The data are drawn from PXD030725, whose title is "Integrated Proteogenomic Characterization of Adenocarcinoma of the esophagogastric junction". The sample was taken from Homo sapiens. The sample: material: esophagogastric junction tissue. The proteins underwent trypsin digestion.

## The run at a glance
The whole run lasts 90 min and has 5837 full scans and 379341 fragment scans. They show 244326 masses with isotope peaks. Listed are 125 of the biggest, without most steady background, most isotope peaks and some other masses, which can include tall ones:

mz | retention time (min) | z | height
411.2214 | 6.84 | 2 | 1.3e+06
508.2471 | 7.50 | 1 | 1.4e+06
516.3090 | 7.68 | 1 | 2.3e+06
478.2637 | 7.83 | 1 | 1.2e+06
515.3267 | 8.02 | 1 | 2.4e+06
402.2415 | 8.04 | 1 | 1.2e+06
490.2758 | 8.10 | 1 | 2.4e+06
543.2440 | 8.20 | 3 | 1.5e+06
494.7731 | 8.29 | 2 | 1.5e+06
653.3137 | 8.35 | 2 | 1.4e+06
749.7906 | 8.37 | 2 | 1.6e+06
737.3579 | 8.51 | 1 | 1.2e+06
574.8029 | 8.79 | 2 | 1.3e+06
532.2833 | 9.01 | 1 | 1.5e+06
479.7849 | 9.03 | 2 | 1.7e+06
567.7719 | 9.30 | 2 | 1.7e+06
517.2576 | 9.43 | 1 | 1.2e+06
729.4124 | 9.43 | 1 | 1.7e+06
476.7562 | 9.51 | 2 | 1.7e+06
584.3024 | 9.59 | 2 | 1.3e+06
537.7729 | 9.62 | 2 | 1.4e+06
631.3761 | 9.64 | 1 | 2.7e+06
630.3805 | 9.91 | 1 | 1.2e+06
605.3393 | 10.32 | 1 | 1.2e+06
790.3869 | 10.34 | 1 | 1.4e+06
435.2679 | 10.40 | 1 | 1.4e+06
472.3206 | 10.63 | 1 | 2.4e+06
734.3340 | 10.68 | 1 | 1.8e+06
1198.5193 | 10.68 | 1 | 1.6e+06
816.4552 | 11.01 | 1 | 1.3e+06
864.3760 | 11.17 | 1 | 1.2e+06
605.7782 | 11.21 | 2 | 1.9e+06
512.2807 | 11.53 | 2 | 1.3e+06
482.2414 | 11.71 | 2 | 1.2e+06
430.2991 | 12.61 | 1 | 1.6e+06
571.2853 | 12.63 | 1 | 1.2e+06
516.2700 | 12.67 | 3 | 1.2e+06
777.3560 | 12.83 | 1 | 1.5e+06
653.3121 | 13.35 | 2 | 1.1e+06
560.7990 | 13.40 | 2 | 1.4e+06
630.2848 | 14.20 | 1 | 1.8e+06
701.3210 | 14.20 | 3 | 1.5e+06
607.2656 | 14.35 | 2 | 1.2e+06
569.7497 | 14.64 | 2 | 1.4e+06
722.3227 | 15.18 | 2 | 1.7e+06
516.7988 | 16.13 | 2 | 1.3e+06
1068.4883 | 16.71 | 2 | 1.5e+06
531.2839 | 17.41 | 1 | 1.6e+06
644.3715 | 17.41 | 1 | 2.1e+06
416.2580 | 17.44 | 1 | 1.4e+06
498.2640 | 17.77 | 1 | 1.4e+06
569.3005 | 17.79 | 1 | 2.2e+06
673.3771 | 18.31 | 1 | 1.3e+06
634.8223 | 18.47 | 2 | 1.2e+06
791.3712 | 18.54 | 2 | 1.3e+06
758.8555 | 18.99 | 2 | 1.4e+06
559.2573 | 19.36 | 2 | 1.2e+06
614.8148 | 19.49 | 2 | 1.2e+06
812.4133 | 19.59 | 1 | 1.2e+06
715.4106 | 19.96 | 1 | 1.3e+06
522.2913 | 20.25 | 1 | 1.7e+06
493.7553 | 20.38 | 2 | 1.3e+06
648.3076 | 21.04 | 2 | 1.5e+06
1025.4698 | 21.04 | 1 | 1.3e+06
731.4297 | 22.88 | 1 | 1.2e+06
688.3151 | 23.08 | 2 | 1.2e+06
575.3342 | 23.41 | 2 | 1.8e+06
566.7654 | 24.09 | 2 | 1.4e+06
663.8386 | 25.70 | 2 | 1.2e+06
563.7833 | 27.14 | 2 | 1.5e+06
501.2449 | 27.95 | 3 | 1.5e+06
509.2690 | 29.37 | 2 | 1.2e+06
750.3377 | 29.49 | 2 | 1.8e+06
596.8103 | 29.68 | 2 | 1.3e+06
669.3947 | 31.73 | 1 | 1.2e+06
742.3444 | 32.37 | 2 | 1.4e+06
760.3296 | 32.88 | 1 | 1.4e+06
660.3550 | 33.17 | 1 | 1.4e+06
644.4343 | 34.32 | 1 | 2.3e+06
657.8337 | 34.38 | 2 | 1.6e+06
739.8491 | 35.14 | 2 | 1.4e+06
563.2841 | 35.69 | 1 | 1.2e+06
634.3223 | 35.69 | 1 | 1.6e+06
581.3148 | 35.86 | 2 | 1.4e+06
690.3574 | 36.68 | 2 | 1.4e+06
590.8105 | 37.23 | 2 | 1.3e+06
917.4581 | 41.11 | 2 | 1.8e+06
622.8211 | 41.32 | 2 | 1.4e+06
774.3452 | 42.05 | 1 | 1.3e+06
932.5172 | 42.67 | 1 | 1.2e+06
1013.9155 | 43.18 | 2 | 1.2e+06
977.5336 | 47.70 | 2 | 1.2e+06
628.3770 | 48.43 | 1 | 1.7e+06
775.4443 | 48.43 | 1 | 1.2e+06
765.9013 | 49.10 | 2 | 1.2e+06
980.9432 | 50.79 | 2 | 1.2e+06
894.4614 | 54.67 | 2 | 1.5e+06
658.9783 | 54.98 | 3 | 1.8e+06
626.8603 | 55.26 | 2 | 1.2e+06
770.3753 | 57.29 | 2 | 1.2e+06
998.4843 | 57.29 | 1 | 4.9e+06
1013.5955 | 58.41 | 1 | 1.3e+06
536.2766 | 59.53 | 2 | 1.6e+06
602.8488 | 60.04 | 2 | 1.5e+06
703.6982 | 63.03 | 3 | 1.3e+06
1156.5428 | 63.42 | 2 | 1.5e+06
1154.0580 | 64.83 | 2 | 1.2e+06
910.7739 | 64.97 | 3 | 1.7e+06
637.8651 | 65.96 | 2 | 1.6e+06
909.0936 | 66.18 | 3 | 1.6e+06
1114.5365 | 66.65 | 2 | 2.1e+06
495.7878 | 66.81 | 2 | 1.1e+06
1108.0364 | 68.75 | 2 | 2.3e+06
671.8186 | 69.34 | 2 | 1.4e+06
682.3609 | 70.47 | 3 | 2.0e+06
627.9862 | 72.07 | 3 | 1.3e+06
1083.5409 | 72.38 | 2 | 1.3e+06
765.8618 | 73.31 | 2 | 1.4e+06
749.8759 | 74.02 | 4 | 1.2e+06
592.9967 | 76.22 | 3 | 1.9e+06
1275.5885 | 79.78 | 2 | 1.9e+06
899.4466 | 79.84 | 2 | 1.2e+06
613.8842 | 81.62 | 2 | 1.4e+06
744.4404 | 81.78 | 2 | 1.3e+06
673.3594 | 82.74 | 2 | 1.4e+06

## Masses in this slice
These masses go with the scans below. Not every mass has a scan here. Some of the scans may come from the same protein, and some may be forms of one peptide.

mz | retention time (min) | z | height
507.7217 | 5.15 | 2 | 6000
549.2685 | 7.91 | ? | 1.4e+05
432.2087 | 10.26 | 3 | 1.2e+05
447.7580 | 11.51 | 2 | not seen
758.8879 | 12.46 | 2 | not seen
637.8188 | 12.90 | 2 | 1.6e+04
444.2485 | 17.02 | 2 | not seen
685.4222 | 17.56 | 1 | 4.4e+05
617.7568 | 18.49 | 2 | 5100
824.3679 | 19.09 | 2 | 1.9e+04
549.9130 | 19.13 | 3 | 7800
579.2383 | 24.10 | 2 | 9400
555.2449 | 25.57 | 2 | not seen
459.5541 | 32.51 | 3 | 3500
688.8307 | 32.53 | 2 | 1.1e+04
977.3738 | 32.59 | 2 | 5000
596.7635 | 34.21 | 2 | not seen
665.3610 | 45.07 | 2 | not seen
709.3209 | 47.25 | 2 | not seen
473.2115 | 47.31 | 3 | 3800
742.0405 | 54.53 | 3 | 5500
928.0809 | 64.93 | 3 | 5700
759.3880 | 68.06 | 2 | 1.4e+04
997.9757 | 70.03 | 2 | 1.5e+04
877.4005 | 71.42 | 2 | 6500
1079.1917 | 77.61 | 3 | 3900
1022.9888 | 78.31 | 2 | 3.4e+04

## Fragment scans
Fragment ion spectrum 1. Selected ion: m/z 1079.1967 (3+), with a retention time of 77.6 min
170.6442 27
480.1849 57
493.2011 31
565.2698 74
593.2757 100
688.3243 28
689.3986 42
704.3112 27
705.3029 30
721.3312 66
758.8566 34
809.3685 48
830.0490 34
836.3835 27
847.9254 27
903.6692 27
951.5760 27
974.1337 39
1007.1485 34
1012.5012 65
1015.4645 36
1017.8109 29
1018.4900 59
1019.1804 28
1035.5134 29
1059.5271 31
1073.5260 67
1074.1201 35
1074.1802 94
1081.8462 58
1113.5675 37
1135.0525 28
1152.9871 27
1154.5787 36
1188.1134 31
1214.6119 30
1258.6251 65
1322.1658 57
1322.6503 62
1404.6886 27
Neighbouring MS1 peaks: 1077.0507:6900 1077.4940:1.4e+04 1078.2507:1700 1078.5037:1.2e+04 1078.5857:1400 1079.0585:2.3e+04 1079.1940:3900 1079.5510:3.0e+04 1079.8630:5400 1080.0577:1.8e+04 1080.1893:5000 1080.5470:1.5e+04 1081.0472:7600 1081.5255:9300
Assigned peaks:
| m/z | ion |
|---|---|
| 1012.5012 | y18++ |
| 1214.6119 | y22++ |
| 1322.1658 | y24++ +QS |
| 593.2757 | b5 |
| 721.3312 | b6 +Q |
| 704.3112 | b6-NH3 |
| 1073.5260 | prec-NH3+++ |
| 493.2011 | internal NYQS |
Assignment: AIMNYQSGFSLVMNHPAC[Carbamidomethyl]VNEIALSLNNK
Confidence: low, 60%
Protein: Formin-like protein 1 (FMNL1, O95466), if the peptide is right

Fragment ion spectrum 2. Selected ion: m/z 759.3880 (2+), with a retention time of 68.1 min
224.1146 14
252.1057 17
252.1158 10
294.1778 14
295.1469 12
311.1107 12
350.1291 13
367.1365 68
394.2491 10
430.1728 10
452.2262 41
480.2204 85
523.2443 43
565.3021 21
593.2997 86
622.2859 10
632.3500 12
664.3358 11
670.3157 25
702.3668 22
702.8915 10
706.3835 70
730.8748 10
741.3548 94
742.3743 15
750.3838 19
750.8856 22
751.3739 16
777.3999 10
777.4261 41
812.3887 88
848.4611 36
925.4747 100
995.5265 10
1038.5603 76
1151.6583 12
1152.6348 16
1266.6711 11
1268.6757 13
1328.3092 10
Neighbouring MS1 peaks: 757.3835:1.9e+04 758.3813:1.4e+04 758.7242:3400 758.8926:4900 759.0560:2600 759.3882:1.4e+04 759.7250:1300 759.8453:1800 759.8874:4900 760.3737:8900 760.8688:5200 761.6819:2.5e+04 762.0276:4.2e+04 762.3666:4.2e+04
Assigned peaks:
| m/z | ion |
|---|---|
| 294.1778 | y2 +FK |
| 523.2443 | y4 +DN |
| 670.3157 | y5 +F |
| 741.3548 | y6 +A |
| 812.3887 | y7 +A |
| 925.4747 | y8 +L |
| 1038.5603 | y9 +I |
| 1151.6583 | y10 +I |
| 1266.6711 | y11 +D |
| 702.3668 | y12++ +H |
| 730.8748 | y13++ +G |
| 252.1057 | b3 +GGH |
| 367.1365 | b4 +D |
| 480.2204 | b5 +I |
| 593.2997 | b6 +I |
| 706.3835 | b7 +L |
| 777.4261 | b8 +A |
| 848.4611 | b9 +A |
| 995.5265 | b10 +F |
| 224.1146 | a3 |
| 452.2262 | a5 |
| 750.3838 | prec-H2O++ |
| 750.8856 | prec-NH3++ |
Assignment: GGHDIILAAFDNFK
Confidence: high, 99%
Protein: Formin-like protein 1 (FMNL1, O95466)

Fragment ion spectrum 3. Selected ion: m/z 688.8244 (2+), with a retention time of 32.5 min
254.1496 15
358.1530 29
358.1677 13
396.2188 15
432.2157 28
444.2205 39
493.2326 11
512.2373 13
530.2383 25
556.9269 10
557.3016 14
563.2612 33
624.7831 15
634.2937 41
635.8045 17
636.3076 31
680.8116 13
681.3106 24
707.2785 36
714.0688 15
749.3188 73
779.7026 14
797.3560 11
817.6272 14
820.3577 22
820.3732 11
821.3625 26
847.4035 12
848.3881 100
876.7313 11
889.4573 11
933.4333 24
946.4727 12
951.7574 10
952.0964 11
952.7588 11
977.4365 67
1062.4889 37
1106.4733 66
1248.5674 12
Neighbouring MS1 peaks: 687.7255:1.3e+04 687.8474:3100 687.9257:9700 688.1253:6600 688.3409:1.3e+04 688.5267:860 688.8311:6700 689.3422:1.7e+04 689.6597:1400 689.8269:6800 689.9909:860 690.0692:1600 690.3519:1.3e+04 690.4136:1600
Assigned peaks:
| m/z | ion |
|---|---|
| 432.2157 | y3 +QER |
| 707.2785 | y5 +C[Carbamidomethyl]D |
| 820.3577 | y6 +I |
| 933.4333 | y7 +L |
| 1062.4889 | y8 +E |
| 1248.5674 | y9 +W |
| 624.7831 | y9++ |
| 444.2205 | b3 +KWE |
| 557.3016 | b4 +L |
Assignment: KWELIC[Carbamidomethyl]DQER
Confidence: high, 99%
Protein: Formin-like protein 1 (FMNL1, O95466) (or a close relative)

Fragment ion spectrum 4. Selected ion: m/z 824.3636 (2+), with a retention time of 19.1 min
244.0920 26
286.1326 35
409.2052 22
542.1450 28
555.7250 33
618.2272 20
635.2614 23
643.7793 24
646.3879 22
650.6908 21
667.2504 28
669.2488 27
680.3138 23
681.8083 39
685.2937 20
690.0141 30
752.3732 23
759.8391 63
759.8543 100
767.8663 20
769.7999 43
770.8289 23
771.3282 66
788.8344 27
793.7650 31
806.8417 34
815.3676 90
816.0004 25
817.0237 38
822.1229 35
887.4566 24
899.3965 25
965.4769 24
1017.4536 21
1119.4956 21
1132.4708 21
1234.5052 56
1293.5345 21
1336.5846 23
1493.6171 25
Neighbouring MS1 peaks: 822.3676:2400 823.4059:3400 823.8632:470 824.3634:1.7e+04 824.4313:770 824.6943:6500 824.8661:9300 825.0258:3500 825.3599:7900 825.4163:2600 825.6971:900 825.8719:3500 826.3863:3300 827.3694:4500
Assigned peaks:
| m/z | ion |
|---|---|
| 635.2614 | y5 |
| 1234.5052 | y10 |
| 759.8391 | y12++ +QR |
| 618.2272 | y5-NH3 |
| 815.3676 | prec-H2O++ |
Assignment: EQRPMEELSEEDR
Confidence: fairly high, 90%
Protein: Formin-like protein 1 (FMNL1, O95466)

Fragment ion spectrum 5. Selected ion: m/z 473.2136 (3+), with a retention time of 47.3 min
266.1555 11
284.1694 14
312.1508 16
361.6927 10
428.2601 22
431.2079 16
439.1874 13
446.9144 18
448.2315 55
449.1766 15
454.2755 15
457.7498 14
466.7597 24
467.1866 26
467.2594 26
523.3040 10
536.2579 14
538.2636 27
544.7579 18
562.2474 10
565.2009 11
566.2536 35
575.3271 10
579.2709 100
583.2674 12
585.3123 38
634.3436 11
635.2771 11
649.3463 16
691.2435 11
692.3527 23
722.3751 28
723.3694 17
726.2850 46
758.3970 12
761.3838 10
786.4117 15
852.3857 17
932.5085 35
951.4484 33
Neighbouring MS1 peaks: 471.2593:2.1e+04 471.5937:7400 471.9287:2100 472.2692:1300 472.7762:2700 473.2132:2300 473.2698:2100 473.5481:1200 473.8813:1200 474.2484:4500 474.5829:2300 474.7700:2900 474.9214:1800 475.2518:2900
Assigned peaks:
| m/z | ion |
|---|---|
| 448.2315 | y3 +C[Carbamidomethyl]LR |
| 579.2709 | y4 +M |
| 692.3527 | y5 +I |
| 852.3857 | y6 +C[Carbamidomethyl] |
| 951.4484 | y7 +V |
| 544.7579 | y8++ +H |
| 467.1866 | b4 |
| 566.2536 | b5 +V |
| 726.2850 | b6 +C[Carbamidomethyl] |
| 431.2079 | y3-NH3 |
| 562.2474 | y4-NH3 |
| 449.1766 | b4-H2O |
Assignment: DDVHVC[Carbamidomethyl]IMC[Carbamidomethyl]LR
Confidence: high, 99%
Protein: Formin-like protein 1 (FMNL1, O95466) (or a close relative)

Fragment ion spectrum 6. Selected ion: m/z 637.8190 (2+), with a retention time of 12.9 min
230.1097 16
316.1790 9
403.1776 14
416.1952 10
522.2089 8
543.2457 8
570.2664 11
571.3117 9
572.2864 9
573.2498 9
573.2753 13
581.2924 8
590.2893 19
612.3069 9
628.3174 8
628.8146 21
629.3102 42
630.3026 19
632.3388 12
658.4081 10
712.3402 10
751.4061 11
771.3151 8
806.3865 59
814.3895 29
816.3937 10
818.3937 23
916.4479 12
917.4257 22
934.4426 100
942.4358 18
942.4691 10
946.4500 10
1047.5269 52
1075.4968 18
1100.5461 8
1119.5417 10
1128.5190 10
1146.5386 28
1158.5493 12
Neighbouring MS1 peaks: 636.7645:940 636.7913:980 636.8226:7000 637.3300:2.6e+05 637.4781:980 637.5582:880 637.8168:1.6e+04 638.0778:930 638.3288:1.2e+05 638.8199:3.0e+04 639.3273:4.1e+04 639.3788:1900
Assigned peaks:
| m/z | ion |
|---|---|
| 590.2893 | y4 |
| 818.3937 | y6 +EV |
| 946.4500 | y7 +Q |
| 1075.4968 | y8 +E |
| 1146.5386 | y9 +A |
| 814.3895 | b7 |
| 942.4691 | b8 +Q |
| 1128.5190 | b9 +W |
| 572.2864 | y4-H2O |
| 573.2753 | y4-NH3 |
| 628.8146 | prec-H2O++ |
| 629.3102 | prec-NH3++ |
Assignment: KAEQEVEQWK
Confidence: high, 99%
Protein: Formin-like protein 1 (FMNL1, O95466)

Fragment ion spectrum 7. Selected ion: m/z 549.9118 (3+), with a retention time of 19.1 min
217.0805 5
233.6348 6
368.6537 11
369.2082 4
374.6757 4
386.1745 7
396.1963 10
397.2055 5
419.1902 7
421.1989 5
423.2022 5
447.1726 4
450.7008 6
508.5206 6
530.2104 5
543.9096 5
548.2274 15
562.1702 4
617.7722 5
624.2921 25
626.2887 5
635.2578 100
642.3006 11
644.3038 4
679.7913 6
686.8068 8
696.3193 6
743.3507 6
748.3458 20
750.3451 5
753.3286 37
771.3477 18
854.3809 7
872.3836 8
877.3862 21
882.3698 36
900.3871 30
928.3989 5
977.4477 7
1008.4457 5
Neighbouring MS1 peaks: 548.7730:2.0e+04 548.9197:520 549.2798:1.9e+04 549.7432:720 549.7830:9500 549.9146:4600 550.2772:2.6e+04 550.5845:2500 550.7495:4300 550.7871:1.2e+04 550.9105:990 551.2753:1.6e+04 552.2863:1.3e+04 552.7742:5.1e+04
Assigned peaks:
| m/z | ion |
|---|---|
| 419.1902 | y3 +EDR |
| 548.2274 | y4 +E |
| 635.2578 | y5 +S |
| 748.3458 | y6 +L |
| 374.6757 | y6++ |
| 877.3862 | y7 +E |
| 617.7722 | y10++ +PME |
| 642.3006 | b5 |
| 771.3477 | b6 +E |
| 386.1745 | b6++ |
| 900.3871 | b7 +E |
| 450.7008 | b7++ |
| 679.7913 | b11++ |
| 530.2104 | y4-H2O |
| 686.8068 | y11-H2O++ |
| 396.1963 | b3-H2O |
| 624.2921 | b5-H2O |
| 753.3286 | b6-H2O |
| 882.3698 | b7-H2O |
| 743.3507 | a6 |
| 543.9096 | prec-H2O+++ |
| 217.0805 | internal SE |
Assignment: EQRPMEELSEEDR
Confidence: high, 99%
Protein: Formin-like protein 1 (FMNL1, O95466)

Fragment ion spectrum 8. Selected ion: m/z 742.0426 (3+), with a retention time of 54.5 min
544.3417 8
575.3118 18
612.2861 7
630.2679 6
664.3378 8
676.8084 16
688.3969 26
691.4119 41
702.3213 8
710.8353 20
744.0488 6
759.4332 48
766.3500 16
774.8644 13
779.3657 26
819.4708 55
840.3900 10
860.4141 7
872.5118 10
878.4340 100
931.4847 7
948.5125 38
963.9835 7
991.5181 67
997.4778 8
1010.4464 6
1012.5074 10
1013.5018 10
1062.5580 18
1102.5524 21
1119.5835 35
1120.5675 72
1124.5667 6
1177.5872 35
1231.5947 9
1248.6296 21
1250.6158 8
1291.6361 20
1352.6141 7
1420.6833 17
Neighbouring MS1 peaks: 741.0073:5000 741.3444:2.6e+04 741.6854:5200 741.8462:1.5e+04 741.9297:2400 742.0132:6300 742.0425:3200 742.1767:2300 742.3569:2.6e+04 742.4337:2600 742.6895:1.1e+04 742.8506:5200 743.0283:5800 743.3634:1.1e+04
Assigned peaks:
| m/z | ion |
|---|---|
| 575.3118 | y5 |
| 688.3969 | y6 +L |
| 759.4332 | y7 +A |
| 872.5118 | y8 +I |
| 1012.5074 | y18++ |
| 1010.4464 | b9 |
| 612.2861 | b11++ +VN |
| 1352.6141 | b12 +E |
| 676.8084 | b12++ |
| 860.4141 | b16-NH3++ |
Assignment: SLVMNHPAC[Carbamidomethyl]VNEIALSLNNK
Confidence: fairly high, 90%
Protein: Formin-like protein 1 (FMNL1, O95466)

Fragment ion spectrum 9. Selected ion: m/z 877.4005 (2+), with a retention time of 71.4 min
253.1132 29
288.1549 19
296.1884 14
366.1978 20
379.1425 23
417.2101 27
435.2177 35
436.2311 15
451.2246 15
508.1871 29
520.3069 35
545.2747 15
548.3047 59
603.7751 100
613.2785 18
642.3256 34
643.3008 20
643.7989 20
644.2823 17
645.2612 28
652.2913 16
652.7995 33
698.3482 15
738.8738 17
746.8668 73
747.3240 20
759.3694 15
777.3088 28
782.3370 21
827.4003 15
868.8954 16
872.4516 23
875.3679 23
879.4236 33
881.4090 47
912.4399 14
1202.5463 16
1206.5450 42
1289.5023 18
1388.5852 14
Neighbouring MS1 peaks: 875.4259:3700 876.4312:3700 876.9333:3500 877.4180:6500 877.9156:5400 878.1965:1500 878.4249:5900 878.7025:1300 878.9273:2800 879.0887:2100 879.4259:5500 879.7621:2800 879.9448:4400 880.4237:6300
Assigned peaks:
| m/z | ion |
|---|---|
| 366.1978 | y3 +LSF |
| 879.4236 | y8 |
| 379.1425 | b3 +AFC[Carbamidomethyl] |
| 508.1871 | b4 +E |
| 875.3679 | b8 |
| 1289.5023 | b12 |
| 1388.5852 | b13 +V |
| 868.8954 | prec-NH3++ |
Assignment: AFC[Carbamidomethyl]EPGNVENNGVLSF
Confidence: medium, 80%
Protein: Tyrosine--tRNA ligase, cytoplasmic (YARS1, P54577), if the peptide is right

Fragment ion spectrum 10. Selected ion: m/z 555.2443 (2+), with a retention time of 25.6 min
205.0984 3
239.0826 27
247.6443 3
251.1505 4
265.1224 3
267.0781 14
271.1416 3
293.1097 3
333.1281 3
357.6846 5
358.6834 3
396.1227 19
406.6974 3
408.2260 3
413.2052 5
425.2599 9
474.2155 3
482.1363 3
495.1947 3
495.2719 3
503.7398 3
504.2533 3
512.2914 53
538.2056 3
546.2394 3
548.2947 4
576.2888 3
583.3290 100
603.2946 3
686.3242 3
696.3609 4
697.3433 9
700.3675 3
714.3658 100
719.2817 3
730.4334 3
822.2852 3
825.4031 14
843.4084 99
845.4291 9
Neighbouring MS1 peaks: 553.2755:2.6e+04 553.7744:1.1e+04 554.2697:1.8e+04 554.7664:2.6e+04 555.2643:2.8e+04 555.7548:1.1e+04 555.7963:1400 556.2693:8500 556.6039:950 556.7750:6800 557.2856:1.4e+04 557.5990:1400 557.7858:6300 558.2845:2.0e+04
Assigned peaks:
| m/z | ion |
|---|---|
| 425.2599 | y3 +HLR |
| 512.2914 | y4 +S |
| 583.3290 | y5 +A |
| 714.3658 | y6 +M |
| 357.6846 | y6++ |
| 843.4084 | y7 +E |
| 503.7398 | y8++ +Y |
| 267.0781 | b2 +CY |
| 396.1227 | b3 +E |
| 822.2852 | b7 |
| 247.6443 | y4-H2O++ |
| 696.3609 | y6-H2O |
| 697.3433 | y6-NH3 |
| 825.4031 | y7-H2O |
| 413.2052 | y7-H2O++ |
| 239.0826 | a2 |
| 546.2394 | prec-H2O++ |
| 251.1505 | internal HL |
| 293.1097 | internal YE |
Assignment: CYEMASHLR
Confidence: high, 99%
Protein: Profilin-1 (PFN1, P07737)

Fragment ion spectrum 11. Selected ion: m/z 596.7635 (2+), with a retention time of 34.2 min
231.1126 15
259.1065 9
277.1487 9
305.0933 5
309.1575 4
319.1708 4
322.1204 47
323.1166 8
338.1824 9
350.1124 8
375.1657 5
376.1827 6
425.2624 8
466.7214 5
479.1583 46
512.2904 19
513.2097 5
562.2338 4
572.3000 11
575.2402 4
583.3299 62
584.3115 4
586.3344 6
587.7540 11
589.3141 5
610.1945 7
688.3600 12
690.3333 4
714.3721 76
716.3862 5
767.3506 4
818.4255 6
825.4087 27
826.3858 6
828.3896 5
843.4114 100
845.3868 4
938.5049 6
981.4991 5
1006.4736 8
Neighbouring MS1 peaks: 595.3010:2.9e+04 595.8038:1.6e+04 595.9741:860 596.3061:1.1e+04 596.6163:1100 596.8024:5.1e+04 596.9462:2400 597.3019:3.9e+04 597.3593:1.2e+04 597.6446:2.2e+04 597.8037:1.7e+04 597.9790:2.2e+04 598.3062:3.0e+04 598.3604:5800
Against scan 10, this peptide measures about 83.04 Da heavier. Shared peaks include scan 10's y3, y4, y5, y6 and y7. Shifted by that mass: scan 10's b2 to 350.1124, b3 to 479.1583.
Assigned peaks:
| m/z | ion |
|---|---|
| 425.2624 | y3 +HLR |
| 512.2904 | y4 +S |
| 583.3299 | y5 +A |
| 714.3721 | y6 +M |
| 843.4114 | y7 +E |
| 1006.4736 | y8 +Y |
| 350.1124 | b2 +[Delta:H(2)C(2)]-C[Carbamidomethyl]Y |
| 479.1583 | b3 +E |
| 610.1945 | b4 +M |
| 825.4087 | y7-H2O |
| 826.3858 | y7-NH3 |
| 322.1204 | a2 |
| 587.7540 | prec-H2O++ |
| 338.1824 | internal SHL |
Assignment: [Delta:H(2)C(2)]-C[Carbamidomethyl]YEMASHLR
Confidence: fairly high, 90%
Protein: Profilin-1 (PFN1, P07737)

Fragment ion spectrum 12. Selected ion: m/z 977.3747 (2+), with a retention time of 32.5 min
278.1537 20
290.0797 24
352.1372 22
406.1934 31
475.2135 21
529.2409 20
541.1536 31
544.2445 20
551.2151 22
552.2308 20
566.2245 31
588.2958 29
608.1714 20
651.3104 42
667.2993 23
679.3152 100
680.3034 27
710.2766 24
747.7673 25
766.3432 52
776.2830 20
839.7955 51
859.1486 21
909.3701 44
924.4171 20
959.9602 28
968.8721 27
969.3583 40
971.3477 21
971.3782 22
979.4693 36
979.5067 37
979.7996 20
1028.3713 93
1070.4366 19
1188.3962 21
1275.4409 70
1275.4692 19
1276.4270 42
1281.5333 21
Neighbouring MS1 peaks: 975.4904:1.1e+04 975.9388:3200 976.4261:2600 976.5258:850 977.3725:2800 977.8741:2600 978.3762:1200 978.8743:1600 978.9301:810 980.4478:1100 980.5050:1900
Assigned peaks:
| m/z | ion |
|---|---|
| 551.2151 | y4 |
| 971.3477 | y8 |
| 1028.3713 | y9 +G |
| 1188.3962 | y10 +C[Carbamidomethyl] |
| 1275.4409 | y11 +S |
| 406.1934 | b3 +YLE |
| 566.2245 | b4 +C[Carbamidomethyl] |
| 679.3152 | b5 +I |
| 766.3432 | b6 +S |
| 1070.4366 | b9 +C[Carbamidomethyl]GS |
| 651.3104 | a5 |
| 968.8721 | prec-NH3++ |
Assignment: YLEC[Carbamidomethyl]ISC[Carbamidomethyl]GSSDMSC[Carbamidomethyl]ER
Confidence: high, 99%
Protein: Urokinase plasminogen activator surface receptor (PLAUR, Q03405)

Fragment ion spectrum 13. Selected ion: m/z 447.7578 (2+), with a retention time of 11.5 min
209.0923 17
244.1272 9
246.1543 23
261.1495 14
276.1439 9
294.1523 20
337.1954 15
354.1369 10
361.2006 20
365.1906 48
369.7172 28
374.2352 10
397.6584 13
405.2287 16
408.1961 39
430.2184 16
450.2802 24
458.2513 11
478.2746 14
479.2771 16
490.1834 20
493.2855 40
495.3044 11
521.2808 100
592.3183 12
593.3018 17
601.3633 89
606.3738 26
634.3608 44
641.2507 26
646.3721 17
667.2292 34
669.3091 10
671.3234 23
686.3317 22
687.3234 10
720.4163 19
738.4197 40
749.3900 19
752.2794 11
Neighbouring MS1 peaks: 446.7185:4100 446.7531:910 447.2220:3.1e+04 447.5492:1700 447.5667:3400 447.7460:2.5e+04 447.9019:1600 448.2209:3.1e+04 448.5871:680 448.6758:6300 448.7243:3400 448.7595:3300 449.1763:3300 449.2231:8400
Assigned peaks:
| m/z | ion |
|---|---|
| 261.1495 | y2 +NK |
| 374.2352 | y3 +I |
| 601.3633 | y6 +GGL |
| 738.4197 | y7 +H |
| 369.7172 | y7++ |
| 294.1523 | b3 +GVH |
| 408.1961 | b5 +GG |
| 521.2808 | b6 +L |
| 634.3608 | b7 +I |
| 244.1272 | y2-NH3 |
| 361.2006 | y7-NH3++ |
| 276.1439 | b3-H2O |
| 493.2855 | a6 |
| 365.1906 | internal HGGL |
Assignment: GVHGGLINK
Confidence: high, 98%
Protein: Profilin-1 (PFN1, P07737) (or a close relative)

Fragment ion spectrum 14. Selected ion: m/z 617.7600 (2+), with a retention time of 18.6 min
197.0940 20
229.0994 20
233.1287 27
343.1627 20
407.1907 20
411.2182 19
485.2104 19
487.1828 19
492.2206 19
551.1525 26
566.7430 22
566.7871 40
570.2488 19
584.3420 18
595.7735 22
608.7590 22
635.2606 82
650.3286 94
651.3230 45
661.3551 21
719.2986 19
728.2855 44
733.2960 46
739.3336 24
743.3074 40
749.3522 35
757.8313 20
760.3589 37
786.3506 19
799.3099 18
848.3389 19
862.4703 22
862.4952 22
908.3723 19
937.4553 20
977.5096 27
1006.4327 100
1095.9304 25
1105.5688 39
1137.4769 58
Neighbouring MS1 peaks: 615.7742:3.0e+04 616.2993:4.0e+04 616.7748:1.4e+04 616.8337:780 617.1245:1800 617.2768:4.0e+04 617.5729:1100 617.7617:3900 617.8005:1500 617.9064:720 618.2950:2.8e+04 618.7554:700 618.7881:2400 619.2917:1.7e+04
Against scan 7, the neutral mass is about 413.21 Da lighter. Shared peaks include that scan's y5. Moved by the same mass: scan 7's b5 to 229.0994 (b2 here), b7 to 487.1828 (b4 here).
Assigned peaks:
| m/z | ion |
|---|---|
| 635.2606 | y5 |
| 1006.4327 | y8 +EEL |
| 1137.4769 | y9 +M |
| 229.0994 | b2 +PM |
| 487.1828 | b4 +EE |
| 608.7590 | prec-H2O++ |
Assignment: PMEELSEEDR
Confidence: medium, 65%
Protein: Formin-like protein 1 (FMNL1, O95466), if the peptide is right

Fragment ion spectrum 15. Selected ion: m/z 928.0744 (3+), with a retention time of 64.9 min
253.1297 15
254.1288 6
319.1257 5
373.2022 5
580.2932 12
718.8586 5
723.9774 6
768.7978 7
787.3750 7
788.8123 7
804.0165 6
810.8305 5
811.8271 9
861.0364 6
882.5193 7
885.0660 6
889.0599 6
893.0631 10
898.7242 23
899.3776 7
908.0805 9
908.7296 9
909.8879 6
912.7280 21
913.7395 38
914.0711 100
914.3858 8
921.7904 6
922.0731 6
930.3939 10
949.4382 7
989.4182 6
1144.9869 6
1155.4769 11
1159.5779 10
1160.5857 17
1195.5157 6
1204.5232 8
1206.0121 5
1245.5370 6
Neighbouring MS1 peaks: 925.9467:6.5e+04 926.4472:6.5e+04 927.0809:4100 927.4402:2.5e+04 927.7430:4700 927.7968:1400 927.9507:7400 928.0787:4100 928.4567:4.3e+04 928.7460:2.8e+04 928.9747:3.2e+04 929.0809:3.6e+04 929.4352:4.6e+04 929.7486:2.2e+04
Assigned peaks: -
Assignment: no reliable match

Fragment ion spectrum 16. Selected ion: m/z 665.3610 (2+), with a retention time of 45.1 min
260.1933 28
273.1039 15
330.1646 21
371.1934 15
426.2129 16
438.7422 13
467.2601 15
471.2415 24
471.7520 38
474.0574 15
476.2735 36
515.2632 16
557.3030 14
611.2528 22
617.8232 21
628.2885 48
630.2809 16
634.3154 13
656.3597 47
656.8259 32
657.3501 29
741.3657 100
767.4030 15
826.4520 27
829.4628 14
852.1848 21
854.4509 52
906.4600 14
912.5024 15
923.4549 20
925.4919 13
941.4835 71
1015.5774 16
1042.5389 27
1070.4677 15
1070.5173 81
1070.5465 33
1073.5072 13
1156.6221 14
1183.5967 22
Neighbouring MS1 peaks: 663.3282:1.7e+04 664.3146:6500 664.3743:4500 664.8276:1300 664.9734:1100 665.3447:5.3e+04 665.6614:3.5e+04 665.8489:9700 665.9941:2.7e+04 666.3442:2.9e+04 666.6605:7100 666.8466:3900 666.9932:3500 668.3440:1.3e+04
Assigned peaks:
| m/z | ion |
|---|---|
| 260.1933 | y2 +LK |
| 476.2735 | y4 +SE |
| 628.2885 | b5 |
| 741.3657 | b6 +L |
| 371.1934 | b6++ |
| 854.4509 | b7 +I |
| 941.4835 | b8 +S |
| 471.2415 | b8++ |
| 1070.5173 | b9 +E |
| 1183.5967 | b10 +L |
| 611.2528 | b5-NH3 |
| 923.4549 | b8-H2O |
| 826.4520 | a7 |
| 656.3597 | prec-H2O++ |
| 330.1646 | internal ISE |
Assignment: RPQMDLISELK
Confidence: high, 99%
Protein: Formin-like protein 1 (FMNL1, O95466)

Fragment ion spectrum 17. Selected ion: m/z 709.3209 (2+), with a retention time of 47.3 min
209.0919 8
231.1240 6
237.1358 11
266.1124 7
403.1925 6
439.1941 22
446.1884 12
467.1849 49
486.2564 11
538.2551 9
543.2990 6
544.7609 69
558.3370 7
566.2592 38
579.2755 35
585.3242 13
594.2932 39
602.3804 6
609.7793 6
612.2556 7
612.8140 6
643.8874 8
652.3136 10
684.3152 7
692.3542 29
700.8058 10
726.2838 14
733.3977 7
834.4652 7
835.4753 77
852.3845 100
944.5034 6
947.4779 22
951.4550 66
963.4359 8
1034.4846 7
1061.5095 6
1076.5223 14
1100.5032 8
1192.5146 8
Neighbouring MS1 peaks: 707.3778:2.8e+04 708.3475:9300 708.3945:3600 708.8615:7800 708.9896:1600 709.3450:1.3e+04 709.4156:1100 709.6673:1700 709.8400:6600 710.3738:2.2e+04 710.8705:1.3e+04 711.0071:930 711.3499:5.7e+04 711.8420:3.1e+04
Same neutral mass as scan 5, in a different charge state and at about the same time. The peaks in common include that scan's b4, b5, b6, y4, y5, y6, y7 and y8++.
Assigned peaks:
| m/z | ion |
|---|---|
| 579.2755 | y4 |
| 692.3542 | y5 +I |
| 852.3845 | y6 +C[Carbamidomethyl] |
| 951.4550 | y7 +V |
| 544.7609 | y8++ +H |
| 594.2932 | y9++ +V |
| 467.1849 | b4 |
| 566.2592 | b5 +V |
| 726.2838 | b6 +C[Carbamidomethyl] |
| 439.1941 | a4 |
| 700.8058 | prec-NH3++ |
| 237.1358 | internal VH |
Assignment: DDVHVC[Carbamidomethyl]IMC[Carbamidomethyl]LR
Confidence: high, 99%
Protein: Formin-like protein 1 (FMNL1, O95466) (or a close relative)

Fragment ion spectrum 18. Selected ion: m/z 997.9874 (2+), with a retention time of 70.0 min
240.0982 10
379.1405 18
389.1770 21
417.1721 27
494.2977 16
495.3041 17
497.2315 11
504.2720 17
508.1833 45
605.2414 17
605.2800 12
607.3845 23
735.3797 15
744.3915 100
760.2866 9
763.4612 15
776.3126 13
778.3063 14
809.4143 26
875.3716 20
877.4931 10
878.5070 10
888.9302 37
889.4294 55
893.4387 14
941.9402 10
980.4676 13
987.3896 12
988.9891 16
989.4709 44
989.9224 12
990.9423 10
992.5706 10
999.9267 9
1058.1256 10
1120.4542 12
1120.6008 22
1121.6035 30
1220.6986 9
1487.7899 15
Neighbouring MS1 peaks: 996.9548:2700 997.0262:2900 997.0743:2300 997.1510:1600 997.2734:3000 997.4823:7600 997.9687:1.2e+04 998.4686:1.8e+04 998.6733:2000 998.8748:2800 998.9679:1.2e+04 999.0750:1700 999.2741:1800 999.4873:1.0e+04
Assigned peaks:
| m/z | ion |
|---|---|
| 494.2977 | y4 |
| 607.3845 | y5 +L |
| 763.4612 | y7 +GV |
| 1120.6008 | y10 +ENN |
| 1487.7899 | y14 |
| 744.3915 | y14++ |
| 888.9302 | y16++ +C[Carbamidomethyl]E |
| 379.1405 | b3 +AFC[Carbamidomethyl] |
| 508.1833 | b4 +E |
| 605.2414 | b5 +P |
| 776.3126 | b7 +GN |
| 875.3716 | b8 +V |
| 735.3797 | y14-H2O++ |
| 987.3896 | b9-NH3 |
| 988.9891 | prec-H2O++ |
| 989.4709 | prec-NH3++ |
| 889.4294 | y16++ 13C |
| 1121.6035 | y10 13C |
Assignment: AFC[Carbamidomethyl]EPGNVENNGVLSFIK
Confidence: high, 99%
Protein: Tyrosine--tRNA ligase, cytoplasmic (YARS1, P54577)

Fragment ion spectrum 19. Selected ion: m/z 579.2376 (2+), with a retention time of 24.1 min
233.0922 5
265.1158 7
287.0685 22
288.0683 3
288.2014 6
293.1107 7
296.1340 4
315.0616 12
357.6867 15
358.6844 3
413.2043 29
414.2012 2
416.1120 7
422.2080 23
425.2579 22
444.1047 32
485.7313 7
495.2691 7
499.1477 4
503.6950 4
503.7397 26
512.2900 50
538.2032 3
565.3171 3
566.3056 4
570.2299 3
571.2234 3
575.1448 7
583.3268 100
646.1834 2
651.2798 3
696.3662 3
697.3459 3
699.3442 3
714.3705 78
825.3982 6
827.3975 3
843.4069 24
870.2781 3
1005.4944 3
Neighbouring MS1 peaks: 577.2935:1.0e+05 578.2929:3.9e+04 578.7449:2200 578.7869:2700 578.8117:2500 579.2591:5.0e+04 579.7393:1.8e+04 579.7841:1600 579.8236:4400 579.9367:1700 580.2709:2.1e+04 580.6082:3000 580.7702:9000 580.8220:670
Relative to scan 10, the neutral mass is about 47.99 Da heavier. Shared peaks include scan 10's y3, y4, y5, y6, y6++, y7 and y8++. Shifted by that mass: that scan's b2 to 315.0616, b3 to 444.1047, b7 to 870.2781.
Assigned peaks:
| m/z | ion |
|---|---|
| 288.2014 | y2 +LR |
| 425.2579 | y3 +H |
| 512.2900 | y4 +S |
| 583.3268 | y5 +A |
| 714.3705 | y6 +M |
| 357.6867 | y6++ |
| 843.4069 | y7 +E |
| 422.2080 | y7++ |
| 503.7397 | y8++ +Y |
| 315.0616 | b2 +C[Trioxidation]Y |
| 444.1047 | b3 +E |
| 575.1448 | b4 +M |
| 646.1834 | b5 +A |
| 870.2781 | b7 +SH |
| 495.2691 | y4-NH3 |
| 565.3171 | y5-H2O |
| 566.3056 | y5-NH3 |
| 697.3459 | y6-NH3 |
| 825.3982 | y7-H2O |
| 413.2043 | y7-H2O++ |
| 287.0685 | a2 |
| 416.1120 | a3 |
| 570.2299 | prec-H2O++ |
| 265.1158 | internal YE-CO |
| 293.1107 | internal YE |
| 296.1340 | internal ASH |
Assignment: C[Trioxidation]YEMASHLR
Confidence: fairly high, 90%
Protein: Profilin-1 (PFN1, P07737)

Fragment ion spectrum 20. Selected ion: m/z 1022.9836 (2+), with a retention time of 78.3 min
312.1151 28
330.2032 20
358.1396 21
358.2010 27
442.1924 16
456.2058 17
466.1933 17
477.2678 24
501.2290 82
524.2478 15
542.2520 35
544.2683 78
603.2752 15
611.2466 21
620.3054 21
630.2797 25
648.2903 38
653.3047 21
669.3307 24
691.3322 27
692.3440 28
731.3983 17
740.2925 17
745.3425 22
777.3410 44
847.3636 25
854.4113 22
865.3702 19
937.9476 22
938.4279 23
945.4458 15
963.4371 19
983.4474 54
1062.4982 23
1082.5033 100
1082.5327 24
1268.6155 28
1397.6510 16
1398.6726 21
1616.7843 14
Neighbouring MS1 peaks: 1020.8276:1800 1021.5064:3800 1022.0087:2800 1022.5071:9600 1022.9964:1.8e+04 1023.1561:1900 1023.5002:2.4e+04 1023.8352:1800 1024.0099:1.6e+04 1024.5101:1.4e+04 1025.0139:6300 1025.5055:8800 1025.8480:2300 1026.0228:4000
Assigned peaks:
| m/z | ion |
|---|---|
| 358.2010 | y3 +NPK |
| 544.2683 | y5 +GE |
| 691.3322 | y6 +F |
| 854.4113 | y7 +Y |
| 983.4474 | y8 +E |
| 1082.5033 | y9 +V |
| 1268.6155 | y11 +SV |
| 1397.6510 | y12 +E |
| 501.2290 | b5 |
| 648.2903 | b6 +F |
| 777.3410 | b7 +E |
| 963.4371 | b9 +SV |
| 1062.4982 | b10 +V |
| 630.2797 | b6-H2O |
| 847.3636 | b8-NH3 |
| 945.4458 | b9-H2O |
| 620.3054 | a6 |
Assignment: TAQEAFESVVEYFGENPK
Confidence: fairly high, 90%
Protein: Formin-like protein 1 (FMNL1, O95466)

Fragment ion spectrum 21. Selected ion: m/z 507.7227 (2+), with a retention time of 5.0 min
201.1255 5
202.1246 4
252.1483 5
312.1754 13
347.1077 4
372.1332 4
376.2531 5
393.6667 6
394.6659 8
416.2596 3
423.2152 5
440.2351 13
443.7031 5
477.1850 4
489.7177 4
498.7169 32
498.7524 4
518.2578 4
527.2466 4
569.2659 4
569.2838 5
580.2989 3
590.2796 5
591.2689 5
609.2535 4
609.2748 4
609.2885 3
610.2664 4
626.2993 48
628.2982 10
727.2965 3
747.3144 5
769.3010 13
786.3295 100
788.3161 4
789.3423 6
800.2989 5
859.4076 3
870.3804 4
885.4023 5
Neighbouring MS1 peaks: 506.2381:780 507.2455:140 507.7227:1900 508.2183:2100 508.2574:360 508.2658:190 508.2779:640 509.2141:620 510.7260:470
Assigned peaks:
| m/z | ion |
|---|---|
| 312.1754 | y2 +HR |
| 440.2351 | y3 +Q |
| 569.2838 | y4 +E |
| 626.2993 | y5 +G |
| 786.3295 | y6 +C[Carbamidomethyl] |
| 393.6667 | y6++ |
| 885.4023 | y7 +V |
| 423.2152 | y3-NH3 |
| 609.2748 | y5-NH3 |
| 769.3010 | y6-NH3 |
| 201.1255 | a2 |
| 498.7169 | prec-H2O++ |
Assignment: EVC[Carbamidomethyl]GEQHR
Confidence: high, 99%
Protein: Formin-like protein 1 (FMNL1, O95466)

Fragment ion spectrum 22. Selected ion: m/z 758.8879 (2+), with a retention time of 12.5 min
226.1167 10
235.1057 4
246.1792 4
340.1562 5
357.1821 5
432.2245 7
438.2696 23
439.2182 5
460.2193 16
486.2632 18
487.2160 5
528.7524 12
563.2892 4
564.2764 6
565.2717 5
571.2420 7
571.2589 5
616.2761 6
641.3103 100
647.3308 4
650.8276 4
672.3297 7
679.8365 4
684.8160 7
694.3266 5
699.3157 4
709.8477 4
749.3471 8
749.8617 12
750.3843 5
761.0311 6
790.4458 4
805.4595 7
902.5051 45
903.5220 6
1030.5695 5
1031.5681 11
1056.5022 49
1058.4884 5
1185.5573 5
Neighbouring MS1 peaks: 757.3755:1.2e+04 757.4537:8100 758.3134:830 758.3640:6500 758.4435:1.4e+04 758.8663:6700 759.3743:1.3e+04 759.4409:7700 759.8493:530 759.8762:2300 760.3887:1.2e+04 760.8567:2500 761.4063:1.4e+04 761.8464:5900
Assigned peaks:
| m/z | ion |
|---|---|
| 438.2696 | y4 |
| 805.4595 | y9 |
| 902.5051 | y10 +P |
| 1030.5695 | y11 +Q |
| 487.2160 | b6 |
| 650.8276 | y14-NH3++ |
| 694.3266 | b8-H2O |
| 750.3843 | prec-NH3++ |
| 226.1167 | internal PAG |
Assignment: AAGSAEQPAGPAAPPPK
Confidence: fairly high, 90%
Protein: Formin-like protein 1 (FMNL1, O95466)

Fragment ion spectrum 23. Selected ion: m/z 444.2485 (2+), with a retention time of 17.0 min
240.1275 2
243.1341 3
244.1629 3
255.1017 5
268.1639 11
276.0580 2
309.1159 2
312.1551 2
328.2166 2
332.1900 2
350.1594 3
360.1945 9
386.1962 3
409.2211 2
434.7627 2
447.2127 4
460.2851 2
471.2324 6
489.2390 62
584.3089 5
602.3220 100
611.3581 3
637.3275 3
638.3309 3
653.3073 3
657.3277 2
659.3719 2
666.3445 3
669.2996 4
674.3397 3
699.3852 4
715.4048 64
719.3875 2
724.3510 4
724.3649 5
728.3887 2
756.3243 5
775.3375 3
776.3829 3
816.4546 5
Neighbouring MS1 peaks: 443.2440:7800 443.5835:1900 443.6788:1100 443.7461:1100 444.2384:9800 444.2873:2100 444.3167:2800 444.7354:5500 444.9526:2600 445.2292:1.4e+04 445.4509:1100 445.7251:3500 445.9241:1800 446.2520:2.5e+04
Assigned peaks:
| m/z | ion |
|---|---|
| 360.1945 | y3 +ANR |
| 489.2390 | y4 +E |
| 602.3220 | y5 +I |
| 715.4048 | y6 +L |
| 816.4546 | y7 +T |
| 471.2324 | y4-H2O |
| 584.3089 | y5-H2O |
| 268.1639 | b3-H2O |
| 243.1341 | internal IE |
Assignment: ATLIEANR
Confidence: high, 99%
Protein: Formin-like protein 1 (FMNL1, O95466)

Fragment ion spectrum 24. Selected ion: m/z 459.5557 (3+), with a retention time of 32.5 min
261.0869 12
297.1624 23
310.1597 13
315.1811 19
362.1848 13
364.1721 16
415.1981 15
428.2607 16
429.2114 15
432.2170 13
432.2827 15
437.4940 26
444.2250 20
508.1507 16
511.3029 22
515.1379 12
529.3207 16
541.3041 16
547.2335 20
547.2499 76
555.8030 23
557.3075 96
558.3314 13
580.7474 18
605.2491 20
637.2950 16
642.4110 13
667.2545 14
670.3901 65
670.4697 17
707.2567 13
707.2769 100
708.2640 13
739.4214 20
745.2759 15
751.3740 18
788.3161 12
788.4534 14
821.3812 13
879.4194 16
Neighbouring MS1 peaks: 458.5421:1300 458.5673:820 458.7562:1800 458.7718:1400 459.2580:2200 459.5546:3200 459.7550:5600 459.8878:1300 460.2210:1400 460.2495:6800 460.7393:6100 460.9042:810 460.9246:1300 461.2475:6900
The same neutral mass as scan 3, at another charge and at about the same time. Shared peaks include scan 3's b3, b4, y3 and y5.
Assigned peaks:
| m/z | ion |
|---|---|
| 432.2170 | y3 +QER |
| 547.2499 | y4 +D |
| 707.2769 | y5 +C[Carbamidomethyl] |
| 315.1811 | b2 +KW |
| 444.2250 | b3 +E |
| 557.3075 | b4 +L |
| 670.3901 | b5 +I |
| 415.1981 | y3-NH3 |
| 429.2114 | internal WEL |
Assignment: KWELIC[Carbamidomethyl]DQER
Confidence: high, 99%
Protein: Formin-like protein 1 (FMNL1, O95466) (or a close relative)

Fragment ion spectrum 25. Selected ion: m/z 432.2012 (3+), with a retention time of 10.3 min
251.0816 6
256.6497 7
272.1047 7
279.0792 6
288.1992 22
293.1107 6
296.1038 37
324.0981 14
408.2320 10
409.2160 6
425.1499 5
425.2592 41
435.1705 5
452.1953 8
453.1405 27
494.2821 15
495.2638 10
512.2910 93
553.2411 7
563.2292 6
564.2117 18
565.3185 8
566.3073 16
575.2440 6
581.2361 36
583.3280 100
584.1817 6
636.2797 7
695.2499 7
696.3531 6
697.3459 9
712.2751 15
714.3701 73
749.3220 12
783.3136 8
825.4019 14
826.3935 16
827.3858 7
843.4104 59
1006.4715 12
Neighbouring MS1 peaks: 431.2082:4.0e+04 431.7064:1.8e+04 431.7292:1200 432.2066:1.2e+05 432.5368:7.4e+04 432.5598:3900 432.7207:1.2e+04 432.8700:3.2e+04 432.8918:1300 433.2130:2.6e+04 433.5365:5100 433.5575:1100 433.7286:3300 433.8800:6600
Against scan 10, the neutral mass is about 185.11 Da heavier. Recurring here: that scan's y3, y4, y5, y6 and y7. Moved by the same mass: scan 10's b2 to 452.1953 (b3 here), b3 to 581.2361 (b4 here).
Assigned peaks:
| m/z | ion |
|---|---|
| 288.1992 | y2 +LR |
| 425.2592 | y3 +H |
| 512.2910 | y4 +S |
| 256.6497 | y4++ |
| 583.3280 | y5 +A |
| 714.3701 | y6 +M |
| 843.4104 | y7 +E |
| 1006.4715 | y8 +Y |
| 452.1953 | b3 +KC[Carbamidomethyl]Y |
| 581.2361 | b4 +E |
| 712.2751 | b5 +M |
| 783.3136 | b6 +A |
| 408.2320 | y3-NH3 |
| 494.2821 | y4-H2O |
| 495.2638 | y4-NH3 |
| 565.3185 | y5-H2O |
| 566.3073 | y5-NH3 |
| 696.3531 | y6-H2O |
| 697.3459 | y6-NH3 |
| 825.4019 | y7-H2O |
| 575.2440 | y9-NH3++ |
| 272.1047 | b2-NH3 |
| 435.1705 | b3-NH3 |
| 563.2292 | b4-H2O |
| 564.2117 | b4-NH3 |
| 695.2499 | b5-NH3 |
| 553.2411 | a4 |
| 293.1107 | internal YE |
| 296.1038 | internal C[Carbamidomethyl]Y-CO |
| 324.0981 | internal C[Carbamidomethyl]Y |
| 409.2160 | internal ASHL |
| 453.1405 | internal C[Carbamidomethyl]YE |
| 584.1817 | internal C[Carbamidomethyl]YEM |
Assignment: KC[Carbamidomethyl]YEMASHLR
Confidence: high, 98%
Protein: Profilin-1 (PFN1, P07737)

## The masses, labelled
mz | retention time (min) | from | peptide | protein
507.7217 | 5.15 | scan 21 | EVC[Carbamidomethyl]GEQHR | FMNL1
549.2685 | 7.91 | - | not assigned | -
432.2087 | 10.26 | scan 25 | KC[Carbamidomethyl]YEMASHLR | PFN1
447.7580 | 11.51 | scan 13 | GVHGGLINK | PFN1 (or a close relative)
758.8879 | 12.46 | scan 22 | AAGSAEQPAGPAAPPPK | FMNL1
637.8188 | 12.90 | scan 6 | KAEQEVEQWK | FMNL1
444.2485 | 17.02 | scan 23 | ATLIEANR | FMNL1
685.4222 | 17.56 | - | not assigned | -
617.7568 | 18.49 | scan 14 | PMEELSEEDR (uncertain) | FMNL1, if the peptide is right
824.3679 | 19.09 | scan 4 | EQRPMEELSEEDR | FMNL1
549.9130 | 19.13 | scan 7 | EQRPMEELSEEDR | FMNL1
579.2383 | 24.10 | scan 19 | C[Trioxidation]YEMASHLR | PFN1
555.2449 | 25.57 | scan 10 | CYEMASHLR | PFN1
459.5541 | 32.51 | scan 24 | KWELIC[Carbamidomethyl]DQER | FMNL1 (or a close relative)
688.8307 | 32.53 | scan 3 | KWELIC[Carbamidomethyl]DQER | FMNL1 (or a close relative)
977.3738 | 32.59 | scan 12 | YLEC[Carbamidomethyl]ISC[Carbamidomethyl]GSSDMSC[Carbamidomethyl]ER | PLAUR
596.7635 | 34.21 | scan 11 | [Delta:H(2)C(2)]-C[Carbamidomethyl]YEMASHLR | PFN1
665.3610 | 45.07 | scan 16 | RPQMDLISELK | FMNL1
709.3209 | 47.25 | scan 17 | DDVHVC[Carbamidomethyl]IMC[Carbamidomethyl]LR | FMNL1 (or a close relative)
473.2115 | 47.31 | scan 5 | DDVHVC[Carbamidomethyl]IMC[Carbamidomethyl]LR | FMNL1 (or a close relative)
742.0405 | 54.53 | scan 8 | SLVMNHPAC[Carbamidomethyl]VNEIALSLNNK | FMNL1
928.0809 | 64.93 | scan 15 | not assigned | -
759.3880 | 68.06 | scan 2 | GGHDIILAAFDNFK | FMNL1
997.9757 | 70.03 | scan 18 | AFC[Carbamidomethyl]EPGNVENNGVLSFIK | YARS1
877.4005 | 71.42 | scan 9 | AFC[Carbamidomethyl]EPGNVENNGVLSF (uncertain) | YARS1, if the peptide is right
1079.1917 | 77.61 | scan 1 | AIMNYQSGFSLVMNHPAC[Carbamidomethyl]VNEIALSLNNK (uncertain) | FMNL1, if the peptide is right
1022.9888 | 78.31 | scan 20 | TAQEAFESVVEYFGENPK | FMNL1

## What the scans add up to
- Scans 2, 3, 4, 5, 6, 7, 8, 16, 17, 20, 21, 22, 23 and 24: 11 peptides of Formin-like protein 1 (FMNL1, O95466). These scans cover residues 4-20, 64-73, 225-235, 245-264, 284-305, 707-714, 771-783, 962-979, 999-1008 and 1037-1047 of its 1100 residues. 2 of the peptides could also come from a close relative. Scans 1 and 14 may belong here too.
- Scans 10, 11, 13, 19 and 25: 3 peptides of Profilin-1 (PFN1, P07737). These scans cover residues 118-136 of its 140 residues. 1 of the peptides could also come from a close relative.